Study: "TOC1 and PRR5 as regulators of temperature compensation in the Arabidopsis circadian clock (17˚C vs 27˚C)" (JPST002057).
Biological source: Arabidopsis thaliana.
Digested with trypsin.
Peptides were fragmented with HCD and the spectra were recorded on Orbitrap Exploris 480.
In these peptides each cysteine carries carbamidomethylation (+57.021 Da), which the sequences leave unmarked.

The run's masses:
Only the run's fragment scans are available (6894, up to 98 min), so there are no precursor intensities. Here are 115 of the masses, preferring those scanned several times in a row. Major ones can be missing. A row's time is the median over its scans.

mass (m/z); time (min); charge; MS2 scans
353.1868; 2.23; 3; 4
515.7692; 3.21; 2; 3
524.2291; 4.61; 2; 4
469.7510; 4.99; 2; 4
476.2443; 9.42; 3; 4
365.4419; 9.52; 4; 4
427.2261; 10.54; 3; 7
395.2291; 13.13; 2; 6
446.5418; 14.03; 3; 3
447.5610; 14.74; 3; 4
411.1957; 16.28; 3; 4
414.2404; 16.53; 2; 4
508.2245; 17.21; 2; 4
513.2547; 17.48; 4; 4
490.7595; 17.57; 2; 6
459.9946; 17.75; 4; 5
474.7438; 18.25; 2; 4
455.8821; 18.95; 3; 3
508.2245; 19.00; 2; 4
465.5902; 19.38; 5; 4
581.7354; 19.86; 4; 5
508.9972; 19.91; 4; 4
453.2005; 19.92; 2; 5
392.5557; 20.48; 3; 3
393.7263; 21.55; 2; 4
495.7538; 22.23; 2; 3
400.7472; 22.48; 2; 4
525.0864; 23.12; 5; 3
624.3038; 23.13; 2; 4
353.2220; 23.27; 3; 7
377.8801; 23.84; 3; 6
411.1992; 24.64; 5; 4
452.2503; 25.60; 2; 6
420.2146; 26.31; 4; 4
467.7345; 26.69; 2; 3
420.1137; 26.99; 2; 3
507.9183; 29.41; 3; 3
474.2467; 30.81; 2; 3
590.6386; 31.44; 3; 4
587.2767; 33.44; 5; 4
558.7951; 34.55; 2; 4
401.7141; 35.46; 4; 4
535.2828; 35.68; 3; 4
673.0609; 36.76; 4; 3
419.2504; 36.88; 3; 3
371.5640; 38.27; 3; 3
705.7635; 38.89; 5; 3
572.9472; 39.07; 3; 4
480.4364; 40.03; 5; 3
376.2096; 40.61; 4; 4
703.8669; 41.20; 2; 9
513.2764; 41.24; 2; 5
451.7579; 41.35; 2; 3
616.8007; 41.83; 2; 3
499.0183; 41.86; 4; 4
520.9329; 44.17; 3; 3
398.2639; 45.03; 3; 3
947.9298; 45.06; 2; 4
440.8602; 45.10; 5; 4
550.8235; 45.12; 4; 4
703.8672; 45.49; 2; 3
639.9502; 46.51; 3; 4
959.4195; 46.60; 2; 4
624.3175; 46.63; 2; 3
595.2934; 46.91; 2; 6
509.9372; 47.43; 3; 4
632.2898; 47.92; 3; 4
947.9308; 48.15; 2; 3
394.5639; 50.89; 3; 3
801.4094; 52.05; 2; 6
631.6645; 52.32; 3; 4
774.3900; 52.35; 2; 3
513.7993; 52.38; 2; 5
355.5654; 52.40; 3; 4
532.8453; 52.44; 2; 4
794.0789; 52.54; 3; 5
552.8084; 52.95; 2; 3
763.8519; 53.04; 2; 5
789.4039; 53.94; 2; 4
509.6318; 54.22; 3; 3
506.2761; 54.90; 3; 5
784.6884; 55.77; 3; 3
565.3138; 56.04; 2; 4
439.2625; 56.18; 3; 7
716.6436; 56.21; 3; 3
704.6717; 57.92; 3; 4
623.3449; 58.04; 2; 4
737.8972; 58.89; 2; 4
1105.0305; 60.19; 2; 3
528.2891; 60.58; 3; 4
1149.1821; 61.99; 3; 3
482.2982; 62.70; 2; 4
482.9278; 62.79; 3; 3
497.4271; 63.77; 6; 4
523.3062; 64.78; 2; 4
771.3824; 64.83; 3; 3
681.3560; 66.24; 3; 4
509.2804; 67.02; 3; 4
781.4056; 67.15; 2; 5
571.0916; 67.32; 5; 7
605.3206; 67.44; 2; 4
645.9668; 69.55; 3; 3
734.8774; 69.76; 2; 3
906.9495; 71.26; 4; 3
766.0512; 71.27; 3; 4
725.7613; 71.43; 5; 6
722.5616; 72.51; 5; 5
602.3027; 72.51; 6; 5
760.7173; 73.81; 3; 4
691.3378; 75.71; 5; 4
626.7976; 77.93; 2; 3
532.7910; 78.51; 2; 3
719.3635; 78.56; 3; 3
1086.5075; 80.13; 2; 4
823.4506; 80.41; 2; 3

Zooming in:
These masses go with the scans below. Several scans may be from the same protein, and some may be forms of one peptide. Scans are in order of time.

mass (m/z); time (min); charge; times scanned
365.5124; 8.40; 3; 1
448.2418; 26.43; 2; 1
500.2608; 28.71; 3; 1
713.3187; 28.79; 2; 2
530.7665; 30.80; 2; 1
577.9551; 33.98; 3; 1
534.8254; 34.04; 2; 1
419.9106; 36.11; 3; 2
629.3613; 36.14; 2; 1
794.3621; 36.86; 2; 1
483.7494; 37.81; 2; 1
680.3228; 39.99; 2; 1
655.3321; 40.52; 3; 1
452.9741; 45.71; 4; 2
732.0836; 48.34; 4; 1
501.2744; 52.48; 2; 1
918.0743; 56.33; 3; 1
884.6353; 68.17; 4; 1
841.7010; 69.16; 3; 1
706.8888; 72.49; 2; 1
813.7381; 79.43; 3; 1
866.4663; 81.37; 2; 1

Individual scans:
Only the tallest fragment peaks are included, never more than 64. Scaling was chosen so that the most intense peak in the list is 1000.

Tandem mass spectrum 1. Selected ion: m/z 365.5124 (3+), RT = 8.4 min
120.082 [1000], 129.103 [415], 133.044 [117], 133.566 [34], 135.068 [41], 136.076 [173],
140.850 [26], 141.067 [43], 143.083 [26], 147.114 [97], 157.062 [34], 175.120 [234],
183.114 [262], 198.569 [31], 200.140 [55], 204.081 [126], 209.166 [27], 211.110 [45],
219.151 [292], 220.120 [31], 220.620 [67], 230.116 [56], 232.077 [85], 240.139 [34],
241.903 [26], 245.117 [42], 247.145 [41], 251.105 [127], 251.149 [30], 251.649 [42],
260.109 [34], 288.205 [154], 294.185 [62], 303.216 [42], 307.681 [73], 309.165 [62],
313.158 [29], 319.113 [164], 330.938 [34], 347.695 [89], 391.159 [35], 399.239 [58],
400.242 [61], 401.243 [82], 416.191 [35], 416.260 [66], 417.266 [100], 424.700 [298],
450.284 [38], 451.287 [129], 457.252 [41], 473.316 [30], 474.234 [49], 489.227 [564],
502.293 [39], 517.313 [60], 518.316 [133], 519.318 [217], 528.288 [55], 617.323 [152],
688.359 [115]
Explained peaks:
y1 +R	175.120
y4 +PCG	489.227
y4(2+)	245.117
y5 +K	617.323
y5(2+)	309.165
y6 +A	688.359
y7(2+) +C	424.700
y8(2+) +V	474.234
b2 +FV	247.145
y7-NH3(2+)	416.191
a2	219.151
internal AK	200.140
internal CA-CO	204.081
internal CA	232.077
internal VC	260.109
immonium F	120.082
immonium C(cam)	133.044
Call: FVCAKPCGR (99%)
From: NF-X1-type zinc finger protein NFXL1 (NFXL1, Q9SY59)

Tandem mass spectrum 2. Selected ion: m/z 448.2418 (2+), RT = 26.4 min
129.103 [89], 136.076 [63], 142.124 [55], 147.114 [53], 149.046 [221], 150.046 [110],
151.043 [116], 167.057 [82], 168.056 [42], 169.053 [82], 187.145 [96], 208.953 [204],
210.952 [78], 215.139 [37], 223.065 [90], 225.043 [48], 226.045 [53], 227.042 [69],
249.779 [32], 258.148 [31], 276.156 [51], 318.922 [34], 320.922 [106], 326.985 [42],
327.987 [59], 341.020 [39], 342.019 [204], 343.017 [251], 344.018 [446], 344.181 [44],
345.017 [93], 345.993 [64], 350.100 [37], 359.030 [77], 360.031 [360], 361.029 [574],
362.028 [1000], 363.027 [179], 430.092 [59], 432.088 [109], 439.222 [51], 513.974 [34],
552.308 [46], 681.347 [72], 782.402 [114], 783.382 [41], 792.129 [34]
Explained peaks:
y1 +K	147.114
y2 +E	276.156
y3 +Y	439.222
y4 +L	552.308
y5 +E	681.347
y6 +T	782.402
b2 +LT	215.139
b3 +E	344.181
y1-H2O	129.103
y2-H2O	258.148
a2	187.145
immonium Y	136.076
Call: LTELYEK (90%)
From: ISWI chromatin-remodeling complex ATPase CHR17 (CHR17, F4JY24) (or a close relative)

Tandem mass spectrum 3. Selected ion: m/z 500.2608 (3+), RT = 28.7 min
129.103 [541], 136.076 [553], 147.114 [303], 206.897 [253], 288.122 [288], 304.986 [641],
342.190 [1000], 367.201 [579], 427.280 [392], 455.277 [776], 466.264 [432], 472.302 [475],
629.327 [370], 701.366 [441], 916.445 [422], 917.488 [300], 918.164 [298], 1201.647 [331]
Explained peaks:
y1 +K	147.114
y3 +GY	367.201
y4 +V	466.264
y5 +Y	629.327
y8 +SEA	916.445
b3 +RGQ	342.190
b4 +L	455.277
y1-H2O	129.103
a4	427.280
internal SEA	288.122
immonium Y	136.076
Call: RGQLQSEAYVGYK (99%)
From: hypothetical protein (At1g14710, A0A178WI74)

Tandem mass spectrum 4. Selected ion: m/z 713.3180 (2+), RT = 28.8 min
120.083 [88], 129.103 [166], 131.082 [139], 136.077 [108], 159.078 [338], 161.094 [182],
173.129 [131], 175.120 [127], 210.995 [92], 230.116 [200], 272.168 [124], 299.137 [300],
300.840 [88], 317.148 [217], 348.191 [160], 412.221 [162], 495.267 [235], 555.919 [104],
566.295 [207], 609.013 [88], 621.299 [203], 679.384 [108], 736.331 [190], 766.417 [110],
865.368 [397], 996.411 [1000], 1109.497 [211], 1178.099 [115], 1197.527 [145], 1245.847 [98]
Explained peaks:
y1 +R	175.120
y6	621.299
y7 +D	736.331
y8 +E	865.368
y9 +M	996.411
y10 +I	1109.497
b2 +SA	159.078
b3 +A	230.116
b4 +S	317.148
b4-H2O	299.137
b5-H2O	412.221
a2	131.082
Call: SAASIMEDSSNTGR (99%)
From: FRIGIDA-like protein 4a (FRL4A, Q9LUV4)

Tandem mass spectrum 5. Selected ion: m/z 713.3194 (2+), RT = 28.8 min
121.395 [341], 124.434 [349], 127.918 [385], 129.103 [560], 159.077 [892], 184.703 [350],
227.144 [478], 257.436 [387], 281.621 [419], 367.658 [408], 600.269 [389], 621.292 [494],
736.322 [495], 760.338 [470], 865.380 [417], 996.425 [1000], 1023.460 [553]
The same precursor as scan 4 and at about the same time. The peaks in common include that scan's b2, y6, y7, y8 and y9.
Explained peaks:
y6	621.292
y7 +D	736.322
y8 +E	865.380
y9 +M	996.425
b2 +SA	159.077
Call: SAASIMEDSSNTGR (90%)
From: FRIGIDA-like protein 4a (FRL4A, Q9LUV4)

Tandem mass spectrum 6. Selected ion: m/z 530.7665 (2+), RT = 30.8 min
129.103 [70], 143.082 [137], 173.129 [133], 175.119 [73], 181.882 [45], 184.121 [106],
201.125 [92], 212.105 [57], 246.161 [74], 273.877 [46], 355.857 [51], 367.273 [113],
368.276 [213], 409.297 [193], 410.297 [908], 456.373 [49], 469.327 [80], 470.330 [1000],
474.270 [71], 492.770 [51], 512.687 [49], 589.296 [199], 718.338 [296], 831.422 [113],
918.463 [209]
Explained peaks:
y1 +R	175.119
y2 +A	246.161
y4 +EV	474.270
y5 +D	589.296
y6 +E	718.338
y7 +L	831.422
y8 +S	918.463
b2 +AA	143.082
b3-H2O	212.105
Call: AASLEDEVAR (99%)
From: Basic leucine zipper 19 (BZIP19, Q8VY76)

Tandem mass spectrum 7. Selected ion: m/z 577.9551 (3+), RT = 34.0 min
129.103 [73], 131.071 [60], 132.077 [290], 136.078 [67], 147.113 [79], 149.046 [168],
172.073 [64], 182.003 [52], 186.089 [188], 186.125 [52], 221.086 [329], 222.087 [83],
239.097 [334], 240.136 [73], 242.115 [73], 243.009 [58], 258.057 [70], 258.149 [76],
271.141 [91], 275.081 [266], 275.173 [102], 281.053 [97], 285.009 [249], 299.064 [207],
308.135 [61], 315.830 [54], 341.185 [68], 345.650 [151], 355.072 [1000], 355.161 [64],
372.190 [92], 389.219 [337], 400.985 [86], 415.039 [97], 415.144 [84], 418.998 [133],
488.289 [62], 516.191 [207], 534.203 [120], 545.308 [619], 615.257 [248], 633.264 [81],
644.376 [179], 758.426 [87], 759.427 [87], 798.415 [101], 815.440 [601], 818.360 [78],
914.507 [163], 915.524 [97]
Explained peaks:
y1 +K	147.113
y2 +Q	275.173
y3 +N	389.219
y4 +V	488.289
y5 +G	545.308
y6 +V	644.376
y7 +N	758.426
y8 +G	815.440
y9 +V	914.507
b2 +NC	275.081
b5 +SAT	534.203
b6 +V	633.264
b8 +GQ	818.360
y1-H2O	129.103
y2-NH3	258.149
y3-NH3	372.190
y8-NH3	798.415
b2-NH3	258.057
b4-H2O	415.144
b5-H2O	516.191
b6-H2O	615.257
internal GN	172.073
internal GQ	186.089
internal VGN	271.141
Call: NCSATVGQVGNVGVNQK (99%)
From: Large ribosomal subunit protein uL2cz/uL2cy (rpl2-A, P56791)

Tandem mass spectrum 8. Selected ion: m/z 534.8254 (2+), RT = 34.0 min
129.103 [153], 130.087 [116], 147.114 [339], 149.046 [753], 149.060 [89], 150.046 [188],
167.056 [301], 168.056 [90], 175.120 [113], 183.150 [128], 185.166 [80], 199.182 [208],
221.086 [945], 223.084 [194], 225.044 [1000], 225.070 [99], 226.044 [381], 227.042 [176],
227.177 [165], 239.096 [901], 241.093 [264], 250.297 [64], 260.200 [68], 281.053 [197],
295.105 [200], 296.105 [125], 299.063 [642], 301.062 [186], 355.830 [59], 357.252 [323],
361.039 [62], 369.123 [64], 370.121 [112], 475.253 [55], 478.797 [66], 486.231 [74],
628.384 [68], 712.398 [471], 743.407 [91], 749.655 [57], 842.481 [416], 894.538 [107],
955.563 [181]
Explained peaks:
y1 +K	147.114
y2 +I	260.200
y3 +P	357.252
y5 +RD	628.384
y6 +D	743.407
y7 +V	842.481
y8 +L	955.563
b2 +IL	227.177
b6	712.398
y1-H2O	129.103
y1-NH3	130.087
a2	199.182
internal VDRD	486.231
Call: ILVDRDPIK (99%)
From: Photosystem I P700 chlorophyll a apoprotein A1 (psaA, P56766)

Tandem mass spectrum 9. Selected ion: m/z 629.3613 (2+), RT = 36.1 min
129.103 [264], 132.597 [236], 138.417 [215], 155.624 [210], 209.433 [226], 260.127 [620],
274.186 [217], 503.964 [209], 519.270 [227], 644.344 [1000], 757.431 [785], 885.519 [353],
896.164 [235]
Explained peaks:
y2 +VR	274.186
y6	644.344
y7 +L	757.431
y8 +K	885.519
b3 +SAT	260.127
Call: SATLKLPSGEVR (90%)
From: Large ribosomal subunit protein uL2cz/uL2cy (rpl2-A, P56791)

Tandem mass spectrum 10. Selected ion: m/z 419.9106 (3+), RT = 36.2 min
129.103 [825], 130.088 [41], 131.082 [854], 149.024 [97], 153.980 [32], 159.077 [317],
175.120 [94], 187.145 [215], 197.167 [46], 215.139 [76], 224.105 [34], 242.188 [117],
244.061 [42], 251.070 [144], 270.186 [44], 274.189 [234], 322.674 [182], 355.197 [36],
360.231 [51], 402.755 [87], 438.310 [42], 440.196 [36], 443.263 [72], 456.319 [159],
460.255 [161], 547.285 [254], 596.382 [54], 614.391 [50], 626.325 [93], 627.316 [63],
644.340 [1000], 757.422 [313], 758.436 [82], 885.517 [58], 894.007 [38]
The same neutral mass as scan 9, at another charge and at about the same time. Recurring here: scan 9's y2, y6, y7 and y8.
Explained peaks:
y1 +R	175.120
y2 +V	274.189
y4 +GE	460.255
y5 +S	547.285
y6 +P	644.340
y6(2+)	322.674
y7 +L	757.422
y8 +K	885.517
y8(2+)	443.263
b2 +SA	159.077
b6	614.391
y6-H2O	626.325
y6-NH3	627.316
b4-H2O	355.197
b6-H2O	596.382
a2	131.082
internal TL-CO	187.145
internal TL	215.139
internal LK	242.188
internal TLKL	456.319
Call: SATLKLPSGEVR (99%)
From: Large ribosomal subunit protein uL2cz/uL2cy (rpl2-A, P56791)

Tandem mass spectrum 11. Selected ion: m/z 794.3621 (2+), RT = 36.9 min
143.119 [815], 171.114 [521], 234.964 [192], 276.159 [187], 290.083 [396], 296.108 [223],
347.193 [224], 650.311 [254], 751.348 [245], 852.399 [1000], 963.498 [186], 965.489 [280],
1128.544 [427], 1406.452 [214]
Explained peaks:
y2 +EK	276.159
y3 +A	347.193
y6 +SSE	650.311
y7 +T	751.348
y8 +T	852.399
y9 +I	965.489
y10 +Y	1128.544
b2 +AV	171.114
a2	143.119
internal EC	290.083
Call: AVECYITTSSEAEK (99%)
From: NF-X1-type zinc finger protein NFXL1 (NFXL1, Q9SY59)

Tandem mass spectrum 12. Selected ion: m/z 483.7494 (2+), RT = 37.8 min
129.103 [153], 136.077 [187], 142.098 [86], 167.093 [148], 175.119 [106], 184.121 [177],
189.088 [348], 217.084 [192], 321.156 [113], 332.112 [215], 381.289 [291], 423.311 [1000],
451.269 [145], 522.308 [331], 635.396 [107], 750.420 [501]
Explained peaks:
y1 +R	175.119
y3 +LY	451.269
y4 +A	522.308
y5 +L	635.396
y6 +D	750.420
b2 +SE	217.084
b3 +D	332.112
y2-NH3	321.156
a2	189.088
immonium Y	136.077
Call: SEDLALYR (99%)
From: FRIGIDA-like protein 4a (FRL4A, Q9LUV4)

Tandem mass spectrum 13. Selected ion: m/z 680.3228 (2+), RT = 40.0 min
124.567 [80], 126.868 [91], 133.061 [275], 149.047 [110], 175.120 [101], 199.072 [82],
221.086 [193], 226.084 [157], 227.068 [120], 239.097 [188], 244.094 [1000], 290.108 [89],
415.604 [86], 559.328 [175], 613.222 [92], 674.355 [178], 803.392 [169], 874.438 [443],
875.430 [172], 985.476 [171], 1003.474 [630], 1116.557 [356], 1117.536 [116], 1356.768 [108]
Explained peaks:
y1 +R	175.120
y5	559.328
y6 +D	674.355
y7 +E	803.392
y8 +A	874.438
y9 +E	1003.474
y10 +I	1116.557
b2 +DQ	244.094
y9-H2O	985.476
b2-H2O	226.084
b2-NH3	227.068
Call: DQIEAEDAEIAR (99%)
From: hypothetical protein (AT9943_LOCUS19749, A0A7G2FG86)

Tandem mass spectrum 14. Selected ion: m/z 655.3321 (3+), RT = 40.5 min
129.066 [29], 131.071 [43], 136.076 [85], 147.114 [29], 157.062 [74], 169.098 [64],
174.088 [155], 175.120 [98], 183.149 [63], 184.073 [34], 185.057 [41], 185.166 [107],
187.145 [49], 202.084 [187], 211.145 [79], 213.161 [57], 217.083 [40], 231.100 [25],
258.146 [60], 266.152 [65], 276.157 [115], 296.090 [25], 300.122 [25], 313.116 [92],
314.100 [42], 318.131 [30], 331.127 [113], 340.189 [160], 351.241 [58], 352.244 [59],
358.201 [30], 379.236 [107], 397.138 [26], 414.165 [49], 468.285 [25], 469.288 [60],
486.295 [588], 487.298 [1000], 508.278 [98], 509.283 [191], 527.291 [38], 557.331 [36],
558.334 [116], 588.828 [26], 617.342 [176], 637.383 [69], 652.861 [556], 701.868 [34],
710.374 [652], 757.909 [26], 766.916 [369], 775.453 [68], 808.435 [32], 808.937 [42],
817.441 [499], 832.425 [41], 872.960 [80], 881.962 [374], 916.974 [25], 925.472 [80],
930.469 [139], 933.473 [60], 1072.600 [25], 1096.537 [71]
Explained peaks:
y1 +R	175.120
y6	775.453
y10(2+)	588.828
y11(2+) +G	617.342
y12(2+) +A	652.861
y13(2+) +D	710.374
y14(2+) +L	766.916
y15(2+) +T	817.441
y16(2+) +E	881.962
y17(2+) +S	925.472
b2 +NS	202.084
b3 +E	331.127
y9-NH3	1072.600
y14-H2O(2+)	757.909
y15-H2O(2+)	808.435
y16-H2O(2+)	872.960
b2-H2O	184.073
b2-NH3	185.057
b3-H2O	313.116
b3-NH3	314.100
b4-H2O	414.165
a2	174.088
internal AG	129.066
internal SE	217.083
internal ET	231.100
internal SET-H2O	300.122
internal SET	318.131
immonium Y	136.076
y15-H2O(2+) 13C	808.937
Call: NSETLDAGSASRPVYLQR (99%)
From: NF-X1-type zinc finger protein NFXL1 (NFXL1, Q9SY59)

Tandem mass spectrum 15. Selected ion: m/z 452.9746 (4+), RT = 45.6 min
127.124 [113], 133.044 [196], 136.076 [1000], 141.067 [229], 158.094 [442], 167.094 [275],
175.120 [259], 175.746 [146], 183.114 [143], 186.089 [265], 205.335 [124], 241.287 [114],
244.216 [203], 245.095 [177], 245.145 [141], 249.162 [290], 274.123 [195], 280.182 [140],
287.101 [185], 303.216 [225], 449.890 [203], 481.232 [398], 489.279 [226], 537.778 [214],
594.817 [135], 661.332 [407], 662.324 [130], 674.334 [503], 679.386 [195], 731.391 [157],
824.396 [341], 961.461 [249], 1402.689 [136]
Explained peaks:
y1 +R	175.120
y2 +K	303.216
y4 +GE	489.279
y4(2+)	245.145
y6 +GD	661.332
y7 +Y	824.396
y8 +H	961.461
y8(2+)	481.232
y9(2+) +I	537.778
y11(2+) +CL	674.334
y11(3+)	449.890
b2 +NA	186.089
a2	158.094
internal IC	274.123
immonium C(cam)	133.044
immonium Y	136.076
Call: NAYICLIHYGDGEKR (99%)
From: Large ribosomal subunit protein uL2cz/uL2cy (rpl2-A, P56791)

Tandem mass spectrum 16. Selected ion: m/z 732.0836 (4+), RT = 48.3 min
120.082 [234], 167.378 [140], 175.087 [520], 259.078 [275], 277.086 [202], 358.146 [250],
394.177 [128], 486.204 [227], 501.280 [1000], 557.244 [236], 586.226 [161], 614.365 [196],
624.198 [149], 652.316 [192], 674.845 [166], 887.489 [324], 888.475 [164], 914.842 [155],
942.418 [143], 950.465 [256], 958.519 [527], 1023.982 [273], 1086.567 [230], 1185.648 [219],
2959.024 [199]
Explained peaks: no assignments
Call: unidentified
Part of the spectrum fits: EM[+15.9949]VQACLLPGATR (2+), giving b2 277.086, y5 501.280, y6 614.365, y9 958.519, y10 1086.567, y11 1185.648

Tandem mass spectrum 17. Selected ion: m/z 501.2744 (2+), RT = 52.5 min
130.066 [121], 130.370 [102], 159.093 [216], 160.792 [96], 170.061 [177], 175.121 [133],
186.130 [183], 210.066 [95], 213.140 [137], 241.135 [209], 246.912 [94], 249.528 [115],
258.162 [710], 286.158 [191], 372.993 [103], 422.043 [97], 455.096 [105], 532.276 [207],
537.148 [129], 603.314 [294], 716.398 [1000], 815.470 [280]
Explained peaks:
y1 +R	175.121
y4 +VEE	532.276
y5 +A	603.314
y6 +L	716.398
y7 +V	815.470
b2 +WV	286.158
a2	258.162
immonium W	159.093
Call: WVLAVEER (99%)
From: NF-X1-type zinc finger protein NFXL1 (NFXL1, Q9SY59)

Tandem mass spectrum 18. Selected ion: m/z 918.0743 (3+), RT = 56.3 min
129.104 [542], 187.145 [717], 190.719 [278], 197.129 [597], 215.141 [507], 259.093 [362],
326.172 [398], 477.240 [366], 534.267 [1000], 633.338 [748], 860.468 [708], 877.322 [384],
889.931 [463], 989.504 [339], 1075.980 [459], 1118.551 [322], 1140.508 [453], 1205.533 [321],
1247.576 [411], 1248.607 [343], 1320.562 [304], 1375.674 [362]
Explained peaks:
y5	477.240
y6 +G	534.267
y7 +V	633.338
y10 +GGI	860.468
y11 +E	989.504
y12 +E	1118.551
y13 +E	1247.576
y14 +K	1375.674
y20(2+)	1075.980
y21(2+) +E	1140.508
b2 +LT	215.141
b2-H2O	197.129
b3-H2O	326.172
a2	187.145
internal EE	259.093
Call: LTEEEEDEECLKEEEGGIVGSGGTR (90%)
From: ISWI chromatin-remodeling complex ATPase CHR17 (CHR17, F4JY24)

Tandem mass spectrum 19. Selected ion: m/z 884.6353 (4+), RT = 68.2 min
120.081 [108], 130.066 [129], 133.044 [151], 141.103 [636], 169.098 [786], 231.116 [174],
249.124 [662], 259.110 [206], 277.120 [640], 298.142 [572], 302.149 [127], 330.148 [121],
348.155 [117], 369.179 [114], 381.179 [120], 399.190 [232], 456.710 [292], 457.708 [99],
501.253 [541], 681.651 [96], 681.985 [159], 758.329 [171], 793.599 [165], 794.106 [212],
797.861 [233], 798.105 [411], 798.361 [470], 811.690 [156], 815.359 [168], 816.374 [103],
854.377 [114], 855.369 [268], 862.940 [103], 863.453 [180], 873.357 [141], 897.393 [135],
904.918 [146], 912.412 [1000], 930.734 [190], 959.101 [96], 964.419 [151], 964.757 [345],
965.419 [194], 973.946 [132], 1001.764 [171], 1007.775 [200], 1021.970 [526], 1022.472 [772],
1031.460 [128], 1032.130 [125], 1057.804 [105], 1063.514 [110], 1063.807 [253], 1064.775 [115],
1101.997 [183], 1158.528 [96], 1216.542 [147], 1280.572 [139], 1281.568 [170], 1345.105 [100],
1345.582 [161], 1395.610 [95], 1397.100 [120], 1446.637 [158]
Explained peaks:
y4	501.253
y6 +PC	758.329
y7 +G	815.359
y8 +P	912.412
y8(2+)	456.710
y14(2+)	855.369
y15(2+) +V	904.918
y17(2+) +PH	1021.970
y17(3+)	681.651
y18(2+) +C	1101.997
y19(2+) +L	1158.528
y21(2+) +ED	1280.572
y22(2+) +E	1345.105
y23(2+) +T	1395.610
y23(3+)	930.734
y24(3+) +T	964.419
b2 +EF	277.120
b3 +A	348.155
b25(3+)	959.101
b2-H2O	259.110
b3-H2O	330.148
a2	249.124
internal PAE	298.142
internal APAE	369.179
internal PAET	399.190
immonium F	120.081
immonium C(cam)	133.044
y17(3+) 13C	681.985
y24(3+) 13C	964.757
y17(2+) 13C	1022.472
Call: EFAPAETTEEDLCPHVCVLQCHPGPCPPCK (99%)
From: NF-X1-type zinc finger protein NFXL1 (NFXL1, Q9SY59)

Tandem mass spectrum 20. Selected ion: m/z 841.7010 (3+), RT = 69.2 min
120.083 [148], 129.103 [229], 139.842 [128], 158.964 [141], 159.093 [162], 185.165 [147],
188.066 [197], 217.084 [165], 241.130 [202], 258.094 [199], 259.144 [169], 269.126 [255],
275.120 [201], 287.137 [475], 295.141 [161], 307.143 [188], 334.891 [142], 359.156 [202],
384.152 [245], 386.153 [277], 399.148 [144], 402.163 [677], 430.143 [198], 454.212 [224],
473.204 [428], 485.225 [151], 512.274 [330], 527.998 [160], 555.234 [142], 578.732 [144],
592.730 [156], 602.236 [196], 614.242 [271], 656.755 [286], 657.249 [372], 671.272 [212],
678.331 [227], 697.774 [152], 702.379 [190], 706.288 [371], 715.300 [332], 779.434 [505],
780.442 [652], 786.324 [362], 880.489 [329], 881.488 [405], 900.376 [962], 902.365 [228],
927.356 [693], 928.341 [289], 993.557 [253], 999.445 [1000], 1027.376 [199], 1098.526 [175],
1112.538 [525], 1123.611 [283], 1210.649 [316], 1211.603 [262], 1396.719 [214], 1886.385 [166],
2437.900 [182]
Explained peaks:
y2 +CK	307.143
y3 +F	454.212
y4 +C	614.242
y5 +T	715.300
y6 +A	786.324
y7 +N	900.376
y8 +V	999.445
y9 +L	1112.538
y10 +V	1211.603
b3 +TCH	399.148
b5 +VG	555.234
b8 +PCD	927.356
b10(2+) +PC	592.730
b11(2+) +Q	656.755
b12(2+) +V	706.288
y1-H2O	129.103
b12-NH3(2+)	697.774
internal NAT-H2O	269.126
internal NAT	287.137
internal PCQ	386.153
internal GPCD	430.143
internal PCQV	485.225
immonium F	120.083
Call: TCHVGPCDPCQVLVNATCFCK (90%)
From: NF-X1-type zinc finger protein NFXL1 (NFXL1, Q9SY59)

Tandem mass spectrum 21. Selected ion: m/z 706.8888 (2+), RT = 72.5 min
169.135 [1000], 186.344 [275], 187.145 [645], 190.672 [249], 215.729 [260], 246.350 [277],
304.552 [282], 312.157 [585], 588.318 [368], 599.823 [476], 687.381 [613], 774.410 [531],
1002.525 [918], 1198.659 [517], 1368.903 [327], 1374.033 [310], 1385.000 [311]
Explained peaks:
y5	588.318
y6 +V	687.381
y7 +S	774.410
y9 +DL	1002.525
y11 +PV	1198.659
y11(2+)	599.823
a2	187.145
internal PVD	312.157
Call: TLPVDLSVGELNR (90%)
From: Uncharacterized protein At5g49220 (At5g49220, Q8VZK6)

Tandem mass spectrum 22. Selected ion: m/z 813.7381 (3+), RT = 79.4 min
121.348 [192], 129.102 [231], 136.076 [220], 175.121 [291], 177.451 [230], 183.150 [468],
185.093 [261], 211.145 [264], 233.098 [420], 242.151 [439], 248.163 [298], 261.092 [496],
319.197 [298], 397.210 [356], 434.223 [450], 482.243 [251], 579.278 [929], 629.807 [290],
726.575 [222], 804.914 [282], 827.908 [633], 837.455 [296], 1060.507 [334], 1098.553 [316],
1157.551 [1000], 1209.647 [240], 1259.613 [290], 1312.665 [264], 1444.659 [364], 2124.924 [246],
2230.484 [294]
Explained peaks:
y1 +R	175.121
y9	1060.507
y10 +P	1157.551
y10(2+)	579.278
y11(2+) +T	629.807
y13 +AD	1444.659
y15(2+) +PI	827.908
b2 +EM	261.092
a2	233.098
internal LP-CO	183.150
internal LP	211.145
internal IQ	242.151
internal PIAD	397.210
Call: EMIQLGLPIADTPPDDDSIKDR (90%)
From: hypothetical protein (At1g14710, A0A178WI74)

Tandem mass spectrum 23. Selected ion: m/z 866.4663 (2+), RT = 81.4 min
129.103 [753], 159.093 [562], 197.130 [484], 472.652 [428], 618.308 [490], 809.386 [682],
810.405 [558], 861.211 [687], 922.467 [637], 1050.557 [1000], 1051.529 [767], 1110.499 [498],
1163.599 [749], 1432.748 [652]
Explained peaks:
y6	809.386
y7 +L	922.467
y9 +IQ	1163.599
y12 +PTA	1432.748
Call: LSVPTAIQLYDLQDR (90%)
From: Transcription factor TCP5 (TCP5, Q9FME3)

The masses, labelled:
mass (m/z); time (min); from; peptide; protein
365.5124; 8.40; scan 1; FVCAKPCGR; NFXL1
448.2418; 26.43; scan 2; LTELYEK; CHR17 (or a close relative)
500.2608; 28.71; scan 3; RGQLQSEAYVGYK; hypothetical protein (A0A178WI74)
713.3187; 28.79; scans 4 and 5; SAASIMEDSSNTGR; FRL4A
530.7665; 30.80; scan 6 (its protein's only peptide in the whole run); AASLEDEVAR; BZIP19 (rests on one peptide)
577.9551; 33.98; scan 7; NCSATVGQVGNVGVNQK; rpl2-A
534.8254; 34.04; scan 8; ILVDRDPIK; psaA
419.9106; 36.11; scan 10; SATLKLPSGEVR; rpl2-A
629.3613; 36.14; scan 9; SATLKLPSGEVR; rpl2-A
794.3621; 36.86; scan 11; AVECYITTSSEAEK; NFXL1
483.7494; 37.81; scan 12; SEDLALYR; FRL4A
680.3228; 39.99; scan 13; DQIEAEDAEIAR; hypothetical protein (A0A7G2FG86)
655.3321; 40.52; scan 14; NSETLDAGSASRPVYLQR; NFXL1
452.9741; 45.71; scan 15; NAYICLIHYGDGEKR; rpl2-A
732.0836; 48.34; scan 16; unlabelled; -
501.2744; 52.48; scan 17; WVLAVEER; NFXL1
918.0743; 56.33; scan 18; LTEEEEDEECLKEEEGGIVGSGGTR; CHR17
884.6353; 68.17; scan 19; EFAPAETTEEDLCPHVCVLQCHPGPCPPCK; NFXL1
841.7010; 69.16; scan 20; TCHVGPCDPCQVLVNATCFCK; NFXL1
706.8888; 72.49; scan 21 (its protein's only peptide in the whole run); TLPVDLSVGELNR; Uncharacterized protein At5g49220 (Q8VZK6) (rests on one peptide)
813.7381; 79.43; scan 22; EMIQLGLPIADTPPDDDSIKDR; hypothetical protein (A0A178WI74)
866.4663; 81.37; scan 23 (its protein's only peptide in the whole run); LSVPTAIQLYDLQDR; TCP5 (rests on one peptide)

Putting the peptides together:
- Scans 1, 11, 14, 17, 19 and 20: 6 peptides of NF-X1-type zinc finger protein NFXL1 (NFXL1, Q9SY59). These scans cover residues 47-64, 323-352, 398-418, 546-568 and 896-903 of its 1188 residues.
- Scans 2 and 18: 2 peptides of ISWI chromatin-remodeling complex ATPase CHR17 (CHR17, F4JY24). These scans cover residues 158-182 and 795-801 of its 1069 residues. 1 of the peptides could also come from a close relative.
- Scans 3 and 22: 2 peptides of hypothetical protein (At1g14710, A0A178WI74). These scans cover residues 289-301 and 310-331 of its 601 residues.
- Scans 4, 5 and 12: 2 peptides of FRIGIDA-like protein 4a (FRL4A, Q9LUV4). These scans cover residues 271-278 and 348-361 of its 532 residues.
- Scans 7, 9, 10 and 15: 3 peptides of Large ribosomal subunit protein uL2cz/uL2cy (rpl2-A, P56791). These scans cover residues 86-100, 169-180 and 185-201 of its 274 residues.